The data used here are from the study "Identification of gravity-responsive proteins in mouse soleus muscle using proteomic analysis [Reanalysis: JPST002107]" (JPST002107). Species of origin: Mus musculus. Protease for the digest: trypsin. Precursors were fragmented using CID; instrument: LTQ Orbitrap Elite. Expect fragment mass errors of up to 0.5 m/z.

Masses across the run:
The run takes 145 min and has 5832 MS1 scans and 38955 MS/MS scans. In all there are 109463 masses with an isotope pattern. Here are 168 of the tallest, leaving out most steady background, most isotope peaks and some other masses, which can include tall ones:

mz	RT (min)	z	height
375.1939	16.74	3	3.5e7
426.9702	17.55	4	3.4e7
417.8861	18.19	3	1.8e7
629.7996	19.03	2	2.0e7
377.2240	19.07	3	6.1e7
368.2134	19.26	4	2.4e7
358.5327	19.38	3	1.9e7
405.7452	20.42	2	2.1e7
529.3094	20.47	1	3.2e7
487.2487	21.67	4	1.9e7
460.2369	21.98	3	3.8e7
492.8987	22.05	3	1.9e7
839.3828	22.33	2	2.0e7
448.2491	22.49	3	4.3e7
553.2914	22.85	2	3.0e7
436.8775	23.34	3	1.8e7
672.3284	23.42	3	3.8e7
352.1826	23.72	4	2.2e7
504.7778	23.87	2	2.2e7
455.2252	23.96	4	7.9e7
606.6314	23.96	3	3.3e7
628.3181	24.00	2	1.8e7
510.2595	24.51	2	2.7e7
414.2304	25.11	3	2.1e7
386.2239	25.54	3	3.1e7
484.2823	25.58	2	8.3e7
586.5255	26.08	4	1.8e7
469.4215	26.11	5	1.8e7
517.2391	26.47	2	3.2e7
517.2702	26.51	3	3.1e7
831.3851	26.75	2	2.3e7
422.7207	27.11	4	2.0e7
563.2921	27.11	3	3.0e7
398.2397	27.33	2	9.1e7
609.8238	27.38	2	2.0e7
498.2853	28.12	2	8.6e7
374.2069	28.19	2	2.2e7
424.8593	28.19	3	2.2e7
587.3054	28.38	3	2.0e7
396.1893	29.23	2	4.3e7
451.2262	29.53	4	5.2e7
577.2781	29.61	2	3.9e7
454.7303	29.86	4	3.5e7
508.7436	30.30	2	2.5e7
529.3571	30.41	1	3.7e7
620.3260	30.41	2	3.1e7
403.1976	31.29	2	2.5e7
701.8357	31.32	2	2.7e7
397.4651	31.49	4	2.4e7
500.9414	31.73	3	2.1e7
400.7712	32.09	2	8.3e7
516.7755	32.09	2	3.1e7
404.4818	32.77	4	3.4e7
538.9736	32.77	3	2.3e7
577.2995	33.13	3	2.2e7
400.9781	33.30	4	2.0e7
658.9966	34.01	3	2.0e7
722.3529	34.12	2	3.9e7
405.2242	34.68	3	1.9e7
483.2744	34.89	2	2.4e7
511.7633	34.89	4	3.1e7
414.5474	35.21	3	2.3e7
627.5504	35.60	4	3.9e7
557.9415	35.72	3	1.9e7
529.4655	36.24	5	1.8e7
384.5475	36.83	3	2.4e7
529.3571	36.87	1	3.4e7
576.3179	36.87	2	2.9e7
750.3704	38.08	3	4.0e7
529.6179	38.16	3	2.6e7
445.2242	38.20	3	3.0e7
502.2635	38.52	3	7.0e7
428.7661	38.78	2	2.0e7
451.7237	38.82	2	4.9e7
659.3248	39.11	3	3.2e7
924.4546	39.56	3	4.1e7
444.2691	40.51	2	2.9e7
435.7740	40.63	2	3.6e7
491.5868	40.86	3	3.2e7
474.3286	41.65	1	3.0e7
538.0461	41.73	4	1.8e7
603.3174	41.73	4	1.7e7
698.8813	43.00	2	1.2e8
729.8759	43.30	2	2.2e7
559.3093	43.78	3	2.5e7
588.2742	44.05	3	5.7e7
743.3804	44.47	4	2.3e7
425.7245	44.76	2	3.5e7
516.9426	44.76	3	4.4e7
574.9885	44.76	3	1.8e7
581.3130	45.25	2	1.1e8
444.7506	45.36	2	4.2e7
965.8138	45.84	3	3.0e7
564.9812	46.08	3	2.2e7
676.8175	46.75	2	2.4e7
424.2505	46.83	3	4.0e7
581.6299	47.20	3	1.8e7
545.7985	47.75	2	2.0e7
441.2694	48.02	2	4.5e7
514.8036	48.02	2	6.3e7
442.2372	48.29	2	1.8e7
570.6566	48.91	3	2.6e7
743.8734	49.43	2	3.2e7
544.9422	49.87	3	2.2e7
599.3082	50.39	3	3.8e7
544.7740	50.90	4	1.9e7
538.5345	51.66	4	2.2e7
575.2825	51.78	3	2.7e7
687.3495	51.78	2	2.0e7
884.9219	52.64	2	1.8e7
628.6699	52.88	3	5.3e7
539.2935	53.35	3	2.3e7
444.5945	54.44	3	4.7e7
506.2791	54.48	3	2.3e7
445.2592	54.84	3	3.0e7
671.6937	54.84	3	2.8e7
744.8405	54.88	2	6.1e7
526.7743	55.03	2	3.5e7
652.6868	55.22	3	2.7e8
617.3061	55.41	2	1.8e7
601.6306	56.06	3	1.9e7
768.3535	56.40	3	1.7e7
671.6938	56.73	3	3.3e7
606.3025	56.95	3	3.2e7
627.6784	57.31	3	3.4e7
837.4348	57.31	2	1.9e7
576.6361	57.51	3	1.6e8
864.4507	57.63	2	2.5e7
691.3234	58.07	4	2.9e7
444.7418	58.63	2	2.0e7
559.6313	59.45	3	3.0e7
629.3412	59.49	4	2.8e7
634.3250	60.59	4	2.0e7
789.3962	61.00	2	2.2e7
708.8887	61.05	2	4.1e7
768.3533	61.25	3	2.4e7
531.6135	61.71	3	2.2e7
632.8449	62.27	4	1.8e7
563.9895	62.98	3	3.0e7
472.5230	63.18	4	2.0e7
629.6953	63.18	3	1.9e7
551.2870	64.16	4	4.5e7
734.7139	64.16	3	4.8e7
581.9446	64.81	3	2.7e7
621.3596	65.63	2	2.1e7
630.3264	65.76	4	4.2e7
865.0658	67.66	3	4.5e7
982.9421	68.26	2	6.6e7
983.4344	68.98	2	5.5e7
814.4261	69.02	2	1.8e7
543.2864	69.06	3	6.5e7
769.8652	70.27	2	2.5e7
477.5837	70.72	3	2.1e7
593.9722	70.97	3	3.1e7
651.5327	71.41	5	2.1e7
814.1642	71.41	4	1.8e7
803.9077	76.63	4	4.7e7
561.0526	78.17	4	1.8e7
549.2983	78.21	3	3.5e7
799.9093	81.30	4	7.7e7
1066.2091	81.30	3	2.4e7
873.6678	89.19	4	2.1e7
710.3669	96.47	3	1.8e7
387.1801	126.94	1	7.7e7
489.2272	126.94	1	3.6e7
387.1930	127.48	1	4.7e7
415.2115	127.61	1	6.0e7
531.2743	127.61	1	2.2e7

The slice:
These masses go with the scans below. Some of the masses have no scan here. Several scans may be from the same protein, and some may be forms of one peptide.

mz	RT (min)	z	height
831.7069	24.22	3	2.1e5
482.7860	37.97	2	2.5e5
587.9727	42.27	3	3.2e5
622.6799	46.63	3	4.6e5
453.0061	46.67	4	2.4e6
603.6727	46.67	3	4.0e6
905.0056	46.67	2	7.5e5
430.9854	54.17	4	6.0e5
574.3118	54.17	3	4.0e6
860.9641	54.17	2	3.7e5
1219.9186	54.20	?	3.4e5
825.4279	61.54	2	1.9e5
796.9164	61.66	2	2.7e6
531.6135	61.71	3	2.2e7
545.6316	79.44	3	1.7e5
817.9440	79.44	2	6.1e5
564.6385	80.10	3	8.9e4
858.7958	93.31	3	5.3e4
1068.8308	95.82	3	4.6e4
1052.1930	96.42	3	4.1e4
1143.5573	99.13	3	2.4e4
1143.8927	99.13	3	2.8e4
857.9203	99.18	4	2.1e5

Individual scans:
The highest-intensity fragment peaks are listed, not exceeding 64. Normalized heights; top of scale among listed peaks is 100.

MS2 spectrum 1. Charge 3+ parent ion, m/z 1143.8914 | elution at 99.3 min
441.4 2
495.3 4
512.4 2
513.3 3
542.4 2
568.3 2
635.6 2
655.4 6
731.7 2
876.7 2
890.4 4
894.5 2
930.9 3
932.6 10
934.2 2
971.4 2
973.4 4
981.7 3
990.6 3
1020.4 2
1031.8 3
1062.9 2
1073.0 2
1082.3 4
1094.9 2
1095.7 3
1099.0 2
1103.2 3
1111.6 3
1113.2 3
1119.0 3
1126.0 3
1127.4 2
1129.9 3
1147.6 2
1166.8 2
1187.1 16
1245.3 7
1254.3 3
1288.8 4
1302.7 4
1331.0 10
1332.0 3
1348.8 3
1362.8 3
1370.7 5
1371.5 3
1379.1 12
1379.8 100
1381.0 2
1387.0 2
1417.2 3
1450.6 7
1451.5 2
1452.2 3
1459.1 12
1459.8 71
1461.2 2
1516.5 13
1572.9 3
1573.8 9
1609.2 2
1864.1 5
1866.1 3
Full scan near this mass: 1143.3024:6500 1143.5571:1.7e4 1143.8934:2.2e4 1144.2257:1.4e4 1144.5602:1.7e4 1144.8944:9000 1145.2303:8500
Fragment ions: 932.6: y17++, 990.6: y18++, 1245.3: y23++, 1302.7: y24++, 1331.0: y25++, 1379.8: y26++, 1459.8: y27++, 1516.5: y28++, 512.4: b6, 513.3: y4-H2O, 495.3: b6-NH3
Suggested sequence: AAAANLC[Carbamidomethyl]PGDVILAIDGFGTESMTHADAQ[Deamidated]DRIK
Confidence in the match: possible
Other contenders: AAAANLC[Carbamidomethyl]PGDVILAIDGFGTESMTHADAQDR[Deamidated]IK (unlikely)
Protein: PDZ and LIM domain protein 3 (Pdlim3, O70209), if the peptide is right

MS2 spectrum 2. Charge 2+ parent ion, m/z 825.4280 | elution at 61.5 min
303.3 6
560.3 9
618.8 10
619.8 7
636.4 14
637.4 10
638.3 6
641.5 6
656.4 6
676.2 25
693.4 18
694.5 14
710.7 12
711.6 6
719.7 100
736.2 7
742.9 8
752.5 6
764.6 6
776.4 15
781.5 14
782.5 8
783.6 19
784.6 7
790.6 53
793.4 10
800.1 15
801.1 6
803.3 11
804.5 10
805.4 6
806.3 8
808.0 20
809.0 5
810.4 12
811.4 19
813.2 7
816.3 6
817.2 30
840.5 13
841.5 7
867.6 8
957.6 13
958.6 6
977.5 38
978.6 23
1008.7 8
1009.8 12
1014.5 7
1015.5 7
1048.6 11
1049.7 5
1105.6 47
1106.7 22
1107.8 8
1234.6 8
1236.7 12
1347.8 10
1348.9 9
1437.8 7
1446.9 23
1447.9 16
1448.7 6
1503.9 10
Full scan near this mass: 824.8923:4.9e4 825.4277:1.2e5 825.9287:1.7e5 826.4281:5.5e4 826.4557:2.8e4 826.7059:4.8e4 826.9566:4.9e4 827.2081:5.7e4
Fragment ions: no assignments
Suggested sequence: no reliable match

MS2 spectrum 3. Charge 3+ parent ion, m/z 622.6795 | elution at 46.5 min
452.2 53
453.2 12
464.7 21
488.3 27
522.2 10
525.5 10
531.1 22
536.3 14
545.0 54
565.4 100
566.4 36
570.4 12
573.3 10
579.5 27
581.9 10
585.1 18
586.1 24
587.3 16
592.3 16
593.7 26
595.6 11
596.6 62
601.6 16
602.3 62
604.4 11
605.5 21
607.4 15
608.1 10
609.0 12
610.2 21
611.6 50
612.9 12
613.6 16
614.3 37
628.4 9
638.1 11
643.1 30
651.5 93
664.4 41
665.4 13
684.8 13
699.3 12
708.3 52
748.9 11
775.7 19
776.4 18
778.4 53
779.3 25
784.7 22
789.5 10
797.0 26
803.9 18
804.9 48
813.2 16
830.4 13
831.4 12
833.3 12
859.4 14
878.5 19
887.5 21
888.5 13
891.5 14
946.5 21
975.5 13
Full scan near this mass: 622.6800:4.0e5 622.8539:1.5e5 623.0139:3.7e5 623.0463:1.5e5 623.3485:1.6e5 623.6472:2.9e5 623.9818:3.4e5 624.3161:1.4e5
Fragment ions: no assignments
Suggested sequence: not identified

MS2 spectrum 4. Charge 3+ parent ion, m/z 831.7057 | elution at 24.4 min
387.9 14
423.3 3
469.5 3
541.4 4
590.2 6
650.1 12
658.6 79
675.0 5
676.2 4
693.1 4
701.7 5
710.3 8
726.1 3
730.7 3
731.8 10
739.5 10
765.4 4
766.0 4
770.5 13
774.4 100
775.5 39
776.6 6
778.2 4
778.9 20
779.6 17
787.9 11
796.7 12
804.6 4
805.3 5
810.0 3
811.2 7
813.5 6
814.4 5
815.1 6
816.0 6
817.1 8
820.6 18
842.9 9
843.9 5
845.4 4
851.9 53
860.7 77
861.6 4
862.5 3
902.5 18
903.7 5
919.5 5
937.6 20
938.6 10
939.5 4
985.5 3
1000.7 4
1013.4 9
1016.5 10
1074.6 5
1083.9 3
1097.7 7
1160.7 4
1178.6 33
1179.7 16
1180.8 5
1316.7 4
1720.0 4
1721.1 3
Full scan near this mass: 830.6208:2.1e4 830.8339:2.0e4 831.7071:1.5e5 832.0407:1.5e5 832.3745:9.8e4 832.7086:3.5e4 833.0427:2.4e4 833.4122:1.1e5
Fragment ions: 774.4: y7, 387.9: y7++, 675.0: y13++, 796.7: y15++, 919.5: y17++, 902.5: b9, 810.0: b16++, 860.7: b17++, 775.5: y7 M+1, 903.7: b9 M+1
Suggested sequence: ATLESPGMDDQAGDTETEALQSAR
Confidence in the match: possible
Protein: DNA-directed RNA polymerase I subunit RPA49 (Polr1e, Q8K202), if the peptide is right

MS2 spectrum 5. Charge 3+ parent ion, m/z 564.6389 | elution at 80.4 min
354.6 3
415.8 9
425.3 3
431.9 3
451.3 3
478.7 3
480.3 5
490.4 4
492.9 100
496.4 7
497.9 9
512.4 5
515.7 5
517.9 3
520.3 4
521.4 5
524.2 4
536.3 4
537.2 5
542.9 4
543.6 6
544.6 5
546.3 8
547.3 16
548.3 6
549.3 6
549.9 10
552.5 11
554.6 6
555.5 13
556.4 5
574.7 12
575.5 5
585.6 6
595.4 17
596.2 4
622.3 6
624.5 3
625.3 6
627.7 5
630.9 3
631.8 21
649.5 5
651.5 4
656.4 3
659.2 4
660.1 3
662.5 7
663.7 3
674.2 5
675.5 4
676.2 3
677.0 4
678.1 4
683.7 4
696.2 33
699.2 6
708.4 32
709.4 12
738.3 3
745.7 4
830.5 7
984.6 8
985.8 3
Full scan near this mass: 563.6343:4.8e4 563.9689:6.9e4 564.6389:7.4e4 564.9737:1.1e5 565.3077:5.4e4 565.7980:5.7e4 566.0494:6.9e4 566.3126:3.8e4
Fragment ions: 662.5: y5, 830.5: y7, 415.8: y7++, 984.6: y9, 492.9: y9++, 595.4: b5, 708.4: b6, 547.3: y4-H2O, 555.5: b11-H2O++, 596.2: b5 M+1, 709.4: b6 M+1, 985.8: y9 M+1
Suggested sequence: [Carbamidomethyl]-PQNVVLPGPAPWGFR
Confidence in the match: possible
Protein: PDZ and LIM domain protein 3 (Pdlim3, O70209), if the peptide is right

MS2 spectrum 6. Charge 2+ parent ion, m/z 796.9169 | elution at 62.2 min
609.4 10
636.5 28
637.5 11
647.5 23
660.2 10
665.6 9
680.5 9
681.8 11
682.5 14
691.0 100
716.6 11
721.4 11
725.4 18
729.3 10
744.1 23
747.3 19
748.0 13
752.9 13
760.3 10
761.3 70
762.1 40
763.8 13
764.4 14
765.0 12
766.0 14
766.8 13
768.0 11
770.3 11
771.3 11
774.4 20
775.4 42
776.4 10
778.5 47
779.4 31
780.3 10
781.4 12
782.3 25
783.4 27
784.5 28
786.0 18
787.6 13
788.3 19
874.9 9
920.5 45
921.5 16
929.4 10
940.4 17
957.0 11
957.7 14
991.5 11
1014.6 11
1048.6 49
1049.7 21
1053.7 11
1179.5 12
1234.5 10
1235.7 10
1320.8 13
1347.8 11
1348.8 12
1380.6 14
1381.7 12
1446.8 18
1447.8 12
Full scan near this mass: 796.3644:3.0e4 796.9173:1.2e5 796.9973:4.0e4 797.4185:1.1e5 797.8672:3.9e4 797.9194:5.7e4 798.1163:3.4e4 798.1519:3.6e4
Fragment ions: 636.5: y6, 783.4: y7, 920.5: y8, 991.5: y9, 1048.6: y10, 1179.5: y11, 647.5: y12++, 1380.6: y13, 691.0: y13++, 957.7: b9, 1014.6: b10, 1234.5: b12, 1347.8: b13, 1446.8: b14, 940.4: b9-NH3, 788.3: p-H2O++, 637.5: y6 M+1, 921.5: y8 M+1, 1049.7: y10 M+1, 1235.7: b12 M+1, 1381.7: y13 M+1, 1447.8: b14 M+1
Suggested sequence: VLSNMGAHFGGYLVK
Confidence in the match: confident
Protein: Troponin T, slow skeletal muscle (Tnnt1, O88346)

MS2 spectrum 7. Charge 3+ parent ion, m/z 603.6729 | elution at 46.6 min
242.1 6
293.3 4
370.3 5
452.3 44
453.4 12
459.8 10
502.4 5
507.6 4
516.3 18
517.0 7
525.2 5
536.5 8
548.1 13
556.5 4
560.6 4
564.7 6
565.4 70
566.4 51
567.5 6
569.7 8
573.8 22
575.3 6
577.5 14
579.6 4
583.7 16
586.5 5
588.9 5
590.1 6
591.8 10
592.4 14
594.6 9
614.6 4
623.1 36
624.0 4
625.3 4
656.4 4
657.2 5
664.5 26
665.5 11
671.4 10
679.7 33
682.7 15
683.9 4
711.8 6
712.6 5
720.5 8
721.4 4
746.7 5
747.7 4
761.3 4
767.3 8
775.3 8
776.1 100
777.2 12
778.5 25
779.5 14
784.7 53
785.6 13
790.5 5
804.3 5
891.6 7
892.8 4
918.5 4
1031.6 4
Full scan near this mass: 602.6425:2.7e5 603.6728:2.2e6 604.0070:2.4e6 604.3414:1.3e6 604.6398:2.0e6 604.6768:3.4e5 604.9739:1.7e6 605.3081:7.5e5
Fragment ions: 452.3: y3, 565.4: y4, 664.5: y5, 778.5: y6, 891.6: y7, 592.4: y9++, 656.4: y10++, 720.5: y11++, 784.7: y12++, 242.1: b2, 370.3: b3, 918.5: b7, 459.8: b7++, 1031.6: b8, 516.3: b8++, 573.8: b9++, 623.1: b10++, 679.7: b11++, 453.4: y3 M+1, 665.5: y5 M+1, 779.5: y6 M+1
Suggested sequence: LKQQKYEINVLYNR
Confidence in the match: confident
Protein: Troponin T, slow skeletal muscle (Tnnt1, O88346)

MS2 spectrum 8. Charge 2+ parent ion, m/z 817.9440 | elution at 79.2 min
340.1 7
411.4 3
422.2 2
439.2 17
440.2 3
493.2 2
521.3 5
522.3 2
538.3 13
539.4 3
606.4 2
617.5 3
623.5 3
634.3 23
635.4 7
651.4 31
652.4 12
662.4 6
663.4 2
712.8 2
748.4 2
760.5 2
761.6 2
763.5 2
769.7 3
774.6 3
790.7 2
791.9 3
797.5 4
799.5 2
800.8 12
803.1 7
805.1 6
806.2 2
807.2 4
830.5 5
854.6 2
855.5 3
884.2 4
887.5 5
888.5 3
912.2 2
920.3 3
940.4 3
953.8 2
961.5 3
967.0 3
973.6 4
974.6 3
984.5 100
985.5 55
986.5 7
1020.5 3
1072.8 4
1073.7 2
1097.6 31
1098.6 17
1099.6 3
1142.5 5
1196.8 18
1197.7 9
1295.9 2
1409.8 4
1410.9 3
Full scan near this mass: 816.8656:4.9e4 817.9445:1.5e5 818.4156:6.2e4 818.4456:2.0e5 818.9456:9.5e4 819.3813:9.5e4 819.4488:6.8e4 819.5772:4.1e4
Fragment ions: 662.4: y5, 830.5: y7, 887.5: y8, 984.5: y9, 1097.6: y10, 1196.8: y11, 1409.8: y13, 340.1: b3, 439.2: b4, 538.3: b5, 651.4: b6, 748.4: b7, 973.6: b10, 422.2: b4-NH3, 521.3: b5-NH3, 634.3: b6-NH3, 623.5: a6, 440.2: b4 M+1, 539.4: b5 M+1, 635.4: b6-NH3 M+1, 652.4: b6 M+1, 663.4: y5 M+1, 888.5: y8 M+1, 974.6: b10 M+1, 985.5: y9 M+1, 1098.6: y10 M+1, 1197.7: y11 M+1, 1410.9: y13 M+1
Suggested sequence: PQNVVLPGPAPWGFR
Confidence in the match: confident
Protein: PDZ and LIM domain protein 3 (Pdlim3, O70209)

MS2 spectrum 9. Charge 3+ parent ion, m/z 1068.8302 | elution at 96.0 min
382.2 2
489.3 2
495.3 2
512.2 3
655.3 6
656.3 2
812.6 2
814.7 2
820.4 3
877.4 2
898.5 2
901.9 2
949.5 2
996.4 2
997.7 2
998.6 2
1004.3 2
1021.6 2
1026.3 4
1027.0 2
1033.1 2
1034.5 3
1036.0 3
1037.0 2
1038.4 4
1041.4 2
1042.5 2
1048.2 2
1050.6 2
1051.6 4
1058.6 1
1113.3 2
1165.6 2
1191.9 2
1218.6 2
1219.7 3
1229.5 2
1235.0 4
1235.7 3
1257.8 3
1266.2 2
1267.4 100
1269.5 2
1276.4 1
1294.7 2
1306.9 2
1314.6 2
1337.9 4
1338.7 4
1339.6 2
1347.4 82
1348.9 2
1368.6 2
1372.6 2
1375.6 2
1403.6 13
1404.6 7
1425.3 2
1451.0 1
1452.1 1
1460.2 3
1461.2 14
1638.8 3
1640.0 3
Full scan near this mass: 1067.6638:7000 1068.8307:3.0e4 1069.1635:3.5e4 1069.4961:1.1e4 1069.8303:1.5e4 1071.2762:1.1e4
Fragment ions: 1638.8: y15, 877.4: y16++, 1026.3: y19++, 1460.2: y27++, 997.7: y28+++, 512.2: b6, 1042.5: y9-H2O, 1257.8: y24-H2O++, 495.3: b6-NH3, 655.3: b7-NH3, 656.3: b7-NH3 M+1, 1640.0: y15 M+1
Suggested sequence: AAAANLC[Carbamidomethyl]PGDVILAIDGFGTESM[Oxidation]THADAQDR with an M+1 precursor
Confidence in the match: unlikely
Other contenders: AAAANLC[Carbamidomethyl]PGDVILAIDGFGTESM[Oxidation]THADAQ[Deamidated]DR (unlikely)
Protein: PDZ and LIM domain protein 3 (Pdlim3, O70209), if the peptide is right

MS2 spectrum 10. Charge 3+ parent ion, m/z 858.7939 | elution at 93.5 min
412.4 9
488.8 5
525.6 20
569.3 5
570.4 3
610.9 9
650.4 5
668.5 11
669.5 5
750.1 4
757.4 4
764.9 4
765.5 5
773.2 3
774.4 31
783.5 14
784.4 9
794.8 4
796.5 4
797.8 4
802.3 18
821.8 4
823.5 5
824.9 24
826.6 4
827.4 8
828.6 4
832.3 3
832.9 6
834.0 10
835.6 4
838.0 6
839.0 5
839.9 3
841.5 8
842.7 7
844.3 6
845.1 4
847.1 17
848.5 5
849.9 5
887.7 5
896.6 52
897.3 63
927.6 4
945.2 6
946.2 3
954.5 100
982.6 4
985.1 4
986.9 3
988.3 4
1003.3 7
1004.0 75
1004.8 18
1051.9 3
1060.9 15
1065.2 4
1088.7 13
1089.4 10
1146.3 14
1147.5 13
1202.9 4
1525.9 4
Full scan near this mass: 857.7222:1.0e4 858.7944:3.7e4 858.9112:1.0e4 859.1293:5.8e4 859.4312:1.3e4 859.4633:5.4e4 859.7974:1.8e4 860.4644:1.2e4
Fragment ions: 823.5: y7, 412.4: y7++, 525.6: y9++, 774.4: y14++, 824.9: y15++, 896.6: y17++, 954.5: y18++, 1004.0: y19++, 1088.7: y21++, 1146.3: y22++, 802.3: y23+++, 569.3: b6, 668.5: b7, 783.5: b8, 927.6: b10, 1525.9: b16, 834.0: y24-H2O+++, 650.4: b7-H2O, 669.5: b7 M+1, 784.4: b8 M+1
Suggested sequence: GLLDGLVN[Deamidated]GSTPMVGIPEPPRLQGR
Confidence in the match: probable
Protein: Synaptopodin 2-like protein (Synpo2l, Q8BWB1)

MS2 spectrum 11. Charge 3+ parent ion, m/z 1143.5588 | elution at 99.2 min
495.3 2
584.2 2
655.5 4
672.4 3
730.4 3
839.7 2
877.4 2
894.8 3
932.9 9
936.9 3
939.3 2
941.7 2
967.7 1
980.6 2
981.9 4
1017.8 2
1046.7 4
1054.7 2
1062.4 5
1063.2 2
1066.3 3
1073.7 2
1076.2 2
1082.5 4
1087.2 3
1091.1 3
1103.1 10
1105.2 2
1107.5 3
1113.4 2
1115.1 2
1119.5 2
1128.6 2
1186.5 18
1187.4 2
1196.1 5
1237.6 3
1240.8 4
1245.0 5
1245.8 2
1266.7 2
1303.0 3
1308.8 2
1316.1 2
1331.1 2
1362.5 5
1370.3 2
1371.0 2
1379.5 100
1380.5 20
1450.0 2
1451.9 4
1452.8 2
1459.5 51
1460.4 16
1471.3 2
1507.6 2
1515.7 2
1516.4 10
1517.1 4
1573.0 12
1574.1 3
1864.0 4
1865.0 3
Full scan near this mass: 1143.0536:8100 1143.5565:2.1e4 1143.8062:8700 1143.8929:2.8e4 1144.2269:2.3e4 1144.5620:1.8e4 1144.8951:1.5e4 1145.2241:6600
Fragment ions: 730.4: y6, 1864.0: y17, 932.9: y17++, 1046.7: y19++, 1245.0: y23++, 1379.5: y26++, 1459.5: y27++, 1573.0: y29++, 672.4: b7, 495.3: b6-NH3, 1186.5: y22-H2O++ or y22-NH3++, 1865.0: y17 M+1
Suggested sequence: AAAANLC[Carbamidomethyl]PGDVILAIDGFGTESMTHADAQDRIK
Confidence in the match: probable
Protein: PDZ and LIM domain protein 3 (Pdlim3, O70209)

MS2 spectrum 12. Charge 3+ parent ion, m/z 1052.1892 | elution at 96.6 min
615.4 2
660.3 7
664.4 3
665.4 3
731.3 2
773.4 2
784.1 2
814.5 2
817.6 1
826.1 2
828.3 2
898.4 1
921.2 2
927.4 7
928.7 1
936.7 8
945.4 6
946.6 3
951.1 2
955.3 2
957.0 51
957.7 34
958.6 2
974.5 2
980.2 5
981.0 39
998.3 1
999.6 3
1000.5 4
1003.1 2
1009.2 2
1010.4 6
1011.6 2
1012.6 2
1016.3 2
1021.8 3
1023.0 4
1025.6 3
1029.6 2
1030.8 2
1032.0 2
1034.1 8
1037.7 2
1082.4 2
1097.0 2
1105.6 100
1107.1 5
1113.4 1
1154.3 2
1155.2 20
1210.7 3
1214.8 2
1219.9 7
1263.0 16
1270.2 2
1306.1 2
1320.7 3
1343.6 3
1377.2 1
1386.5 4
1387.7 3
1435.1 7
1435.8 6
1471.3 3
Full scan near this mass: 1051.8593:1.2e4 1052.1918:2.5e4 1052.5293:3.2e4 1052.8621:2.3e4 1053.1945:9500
Fragment ions: 664.4: y6, 1010.4: y9, 936.7: y17++, 1000.5: y18++, 1105.6: y20++, 1155.2: y21++, 1263.0: y23++, 1386.5: y25++, 1435.1: y26++, 957.0: y26+++, 981.0: y27+++, 945.4: b9, 1011.6: y9 M+1
Suggested sequence: LTAPSC[Carbamidomethyl]SEVPLQGYQ[Deamidated]QALEASMKPFVSSK
Confidence in the match: unlikely
Other contenders: LTAPSC[Carbamidomethyl]SEVPLQGYQQ[Deamidated]ALEASMKPFVSSK (unlikely); LTAPSC[Carbamidomethyl]SEVPLQ[Deamidated]GYQQALEASMKPFVSSK (unlikely)
Protein: Enoyl-[acyl-carrier-protein] reductase, mitochondrial (Mecr, Q9DCS3)

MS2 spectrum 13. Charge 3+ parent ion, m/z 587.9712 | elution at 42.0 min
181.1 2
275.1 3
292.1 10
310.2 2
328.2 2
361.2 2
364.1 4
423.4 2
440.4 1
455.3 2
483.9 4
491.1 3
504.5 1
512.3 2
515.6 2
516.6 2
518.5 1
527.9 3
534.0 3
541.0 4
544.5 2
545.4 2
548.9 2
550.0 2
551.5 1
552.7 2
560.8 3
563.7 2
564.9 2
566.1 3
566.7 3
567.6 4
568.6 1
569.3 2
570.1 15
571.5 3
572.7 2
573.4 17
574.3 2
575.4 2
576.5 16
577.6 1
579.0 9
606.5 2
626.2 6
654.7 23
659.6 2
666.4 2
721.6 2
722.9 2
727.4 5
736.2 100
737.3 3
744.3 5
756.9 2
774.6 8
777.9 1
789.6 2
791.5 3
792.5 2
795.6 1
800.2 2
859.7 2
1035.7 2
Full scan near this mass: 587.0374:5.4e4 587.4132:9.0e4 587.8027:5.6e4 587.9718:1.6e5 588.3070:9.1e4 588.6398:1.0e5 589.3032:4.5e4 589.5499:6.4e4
Fragment ions: 666.4: y6, 483.9: y9++, 541.0: y10++, 654.7: y13++, 736.2: y14++, 292.1: b2, 275.1: b2-NH3
Suggested sequence: YQYGGLNSGRPVTPPR
Confidence in the match: probable

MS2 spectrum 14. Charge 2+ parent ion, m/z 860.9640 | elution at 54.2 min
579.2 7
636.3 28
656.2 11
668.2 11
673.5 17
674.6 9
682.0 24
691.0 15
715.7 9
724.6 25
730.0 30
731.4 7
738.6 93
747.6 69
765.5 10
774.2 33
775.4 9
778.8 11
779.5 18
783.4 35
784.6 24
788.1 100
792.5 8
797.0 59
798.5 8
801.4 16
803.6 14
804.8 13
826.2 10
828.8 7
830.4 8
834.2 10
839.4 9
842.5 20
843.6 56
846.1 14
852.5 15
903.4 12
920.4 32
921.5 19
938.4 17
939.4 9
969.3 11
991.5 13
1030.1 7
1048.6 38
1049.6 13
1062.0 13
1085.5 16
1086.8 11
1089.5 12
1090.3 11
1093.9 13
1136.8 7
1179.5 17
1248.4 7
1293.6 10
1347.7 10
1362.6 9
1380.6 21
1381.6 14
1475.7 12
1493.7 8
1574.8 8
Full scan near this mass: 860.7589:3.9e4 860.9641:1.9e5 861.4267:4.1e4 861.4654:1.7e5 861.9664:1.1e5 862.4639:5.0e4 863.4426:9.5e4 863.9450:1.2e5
Relative to scan 6, this peptide measures about 128.09 Da heavier. Shared peaks include that scan's y6, y7, y8, y9, y10, y11, y13 and y13++. Moved by the same mass: that scan's b9 to 1085.5 (b10 here), b12 to 1362.6 (b13 here), b13 to 1475.7 (b14 here), b14 to 1574.8 (b15 here).
Fragment ions: 579.2: y5, 636.3: y6, 783.4: y7, 920.4: y8, 991.5: y9, 1048.6: y10, 1179.5: y11, 1293.6: y12, 1380.6: y13, 691.0: y13++, 1493.7: y14, 747.6: y14++, 797.0: y15++, 673.5: b6, 801.4: b8, 938.4: b9, 1085.5: b10, 1362.6: b13, 1475.7: b14, 1574.8: b15, 903.4: y8-NH3, 656.2: b6-NH3, 738.6: b14++ or y14-H2O++, 788.1: b15++ or y15-H2O++, 674.6: b6 M+1, 921.5: y8 M+1, 939.4: b9 M+1, 1049.6: y10 M+1, 1381.6: y13 M+1
Suggested sequence: KVLSNMGAHFGGYLVK
Confidence in the match: confident
Protein: Troponin T, slow skeletal muscle (Tnnt1, O88346)

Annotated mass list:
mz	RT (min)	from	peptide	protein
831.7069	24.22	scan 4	ATLESPGMDDQAGDTETEALQSAR (uncertain)	Polr1e, if the peptide is right
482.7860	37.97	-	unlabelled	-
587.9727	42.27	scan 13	YQYGGLNSGRPVTPPR	-
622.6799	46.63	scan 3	unlabelled	-
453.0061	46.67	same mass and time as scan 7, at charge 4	LKQQKYEINVLYNR	Tnnt1
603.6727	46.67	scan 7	LKQQKYEINVLYNR	Tnnt1
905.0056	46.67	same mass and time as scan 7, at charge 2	LKQQKYEINVLYNR	Tnnt1
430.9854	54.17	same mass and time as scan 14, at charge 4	KVLSNMGAHFGGYLVK	Tnnt1
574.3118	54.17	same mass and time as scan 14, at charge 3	KVLSNMGAHFGGYLVK	Tnnt1
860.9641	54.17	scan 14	KVLSNMGAHFGGYLVK	Tnnt1
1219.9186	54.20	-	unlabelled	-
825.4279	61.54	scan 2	unlabelled	-
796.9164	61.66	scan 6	VLSNMGAHFGGYLVK	Tnnt1
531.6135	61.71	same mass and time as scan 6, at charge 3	VLSNMGAHFGGYLVK	Tnnt1
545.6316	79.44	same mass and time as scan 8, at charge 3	PQNVVLPGPAPWGFR	Pdlim3
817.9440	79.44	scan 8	PQNVVLPGPAPWGFR	Pdlim3
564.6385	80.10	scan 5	[Carbamidomethyl]-PQNVVLPGPAPWGFR (only a guess)	Pdlim3, if the peptide is right
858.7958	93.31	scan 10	GLLDGLVN[Deamidated]GSTPMVGIPEPPRLQGR	Synpo2l
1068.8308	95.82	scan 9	AAAANLC[Carbamidomethyl]PGDVILAIDGFGTESM[Oxidation]THADAQDR with an M+1 precursor (only a guess)	Pdlim3, if the peptide is right
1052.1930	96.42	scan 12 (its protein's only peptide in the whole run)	LTAPSC[Carbamidomethyl]SEVPLQGYQ[Deamidated]QALEASMKPFVSSK (site uncertain)	Mecr (rests on one peptide)
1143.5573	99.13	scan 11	AAAANLC[Carbamidomethyl]PGDVILAIDGFGTESMTHADAQDRIK	Pdlim3
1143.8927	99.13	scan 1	AAAANLC[Carbamidomethyl]PGDVILAIDGFGTESMTHADAQ[Deamidated]DRIK (uncertain)	Pdlim3, if the peptide is right
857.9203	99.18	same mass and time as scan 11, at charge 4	AAAANLC[Carbamidomethyl]PGDVILAIDGFGTESMTHADAQDRIK	Pdlim3

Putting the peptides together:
- Scans 6, 7 and 14: 3 peptides of Troponin T, slow skeletal muscle (Tnnt1, O88346). These scans cover residues 152-167 and 228-241 of its 262 residues.
- Scans 8 and 11: 2 peptides of PDZ and LIM domain protein 3 (Pdlim3, O70209). These scans cover residues 2-16 and 38-70 of its 316 residues. Scans 1, 5 and 9 may belong here too.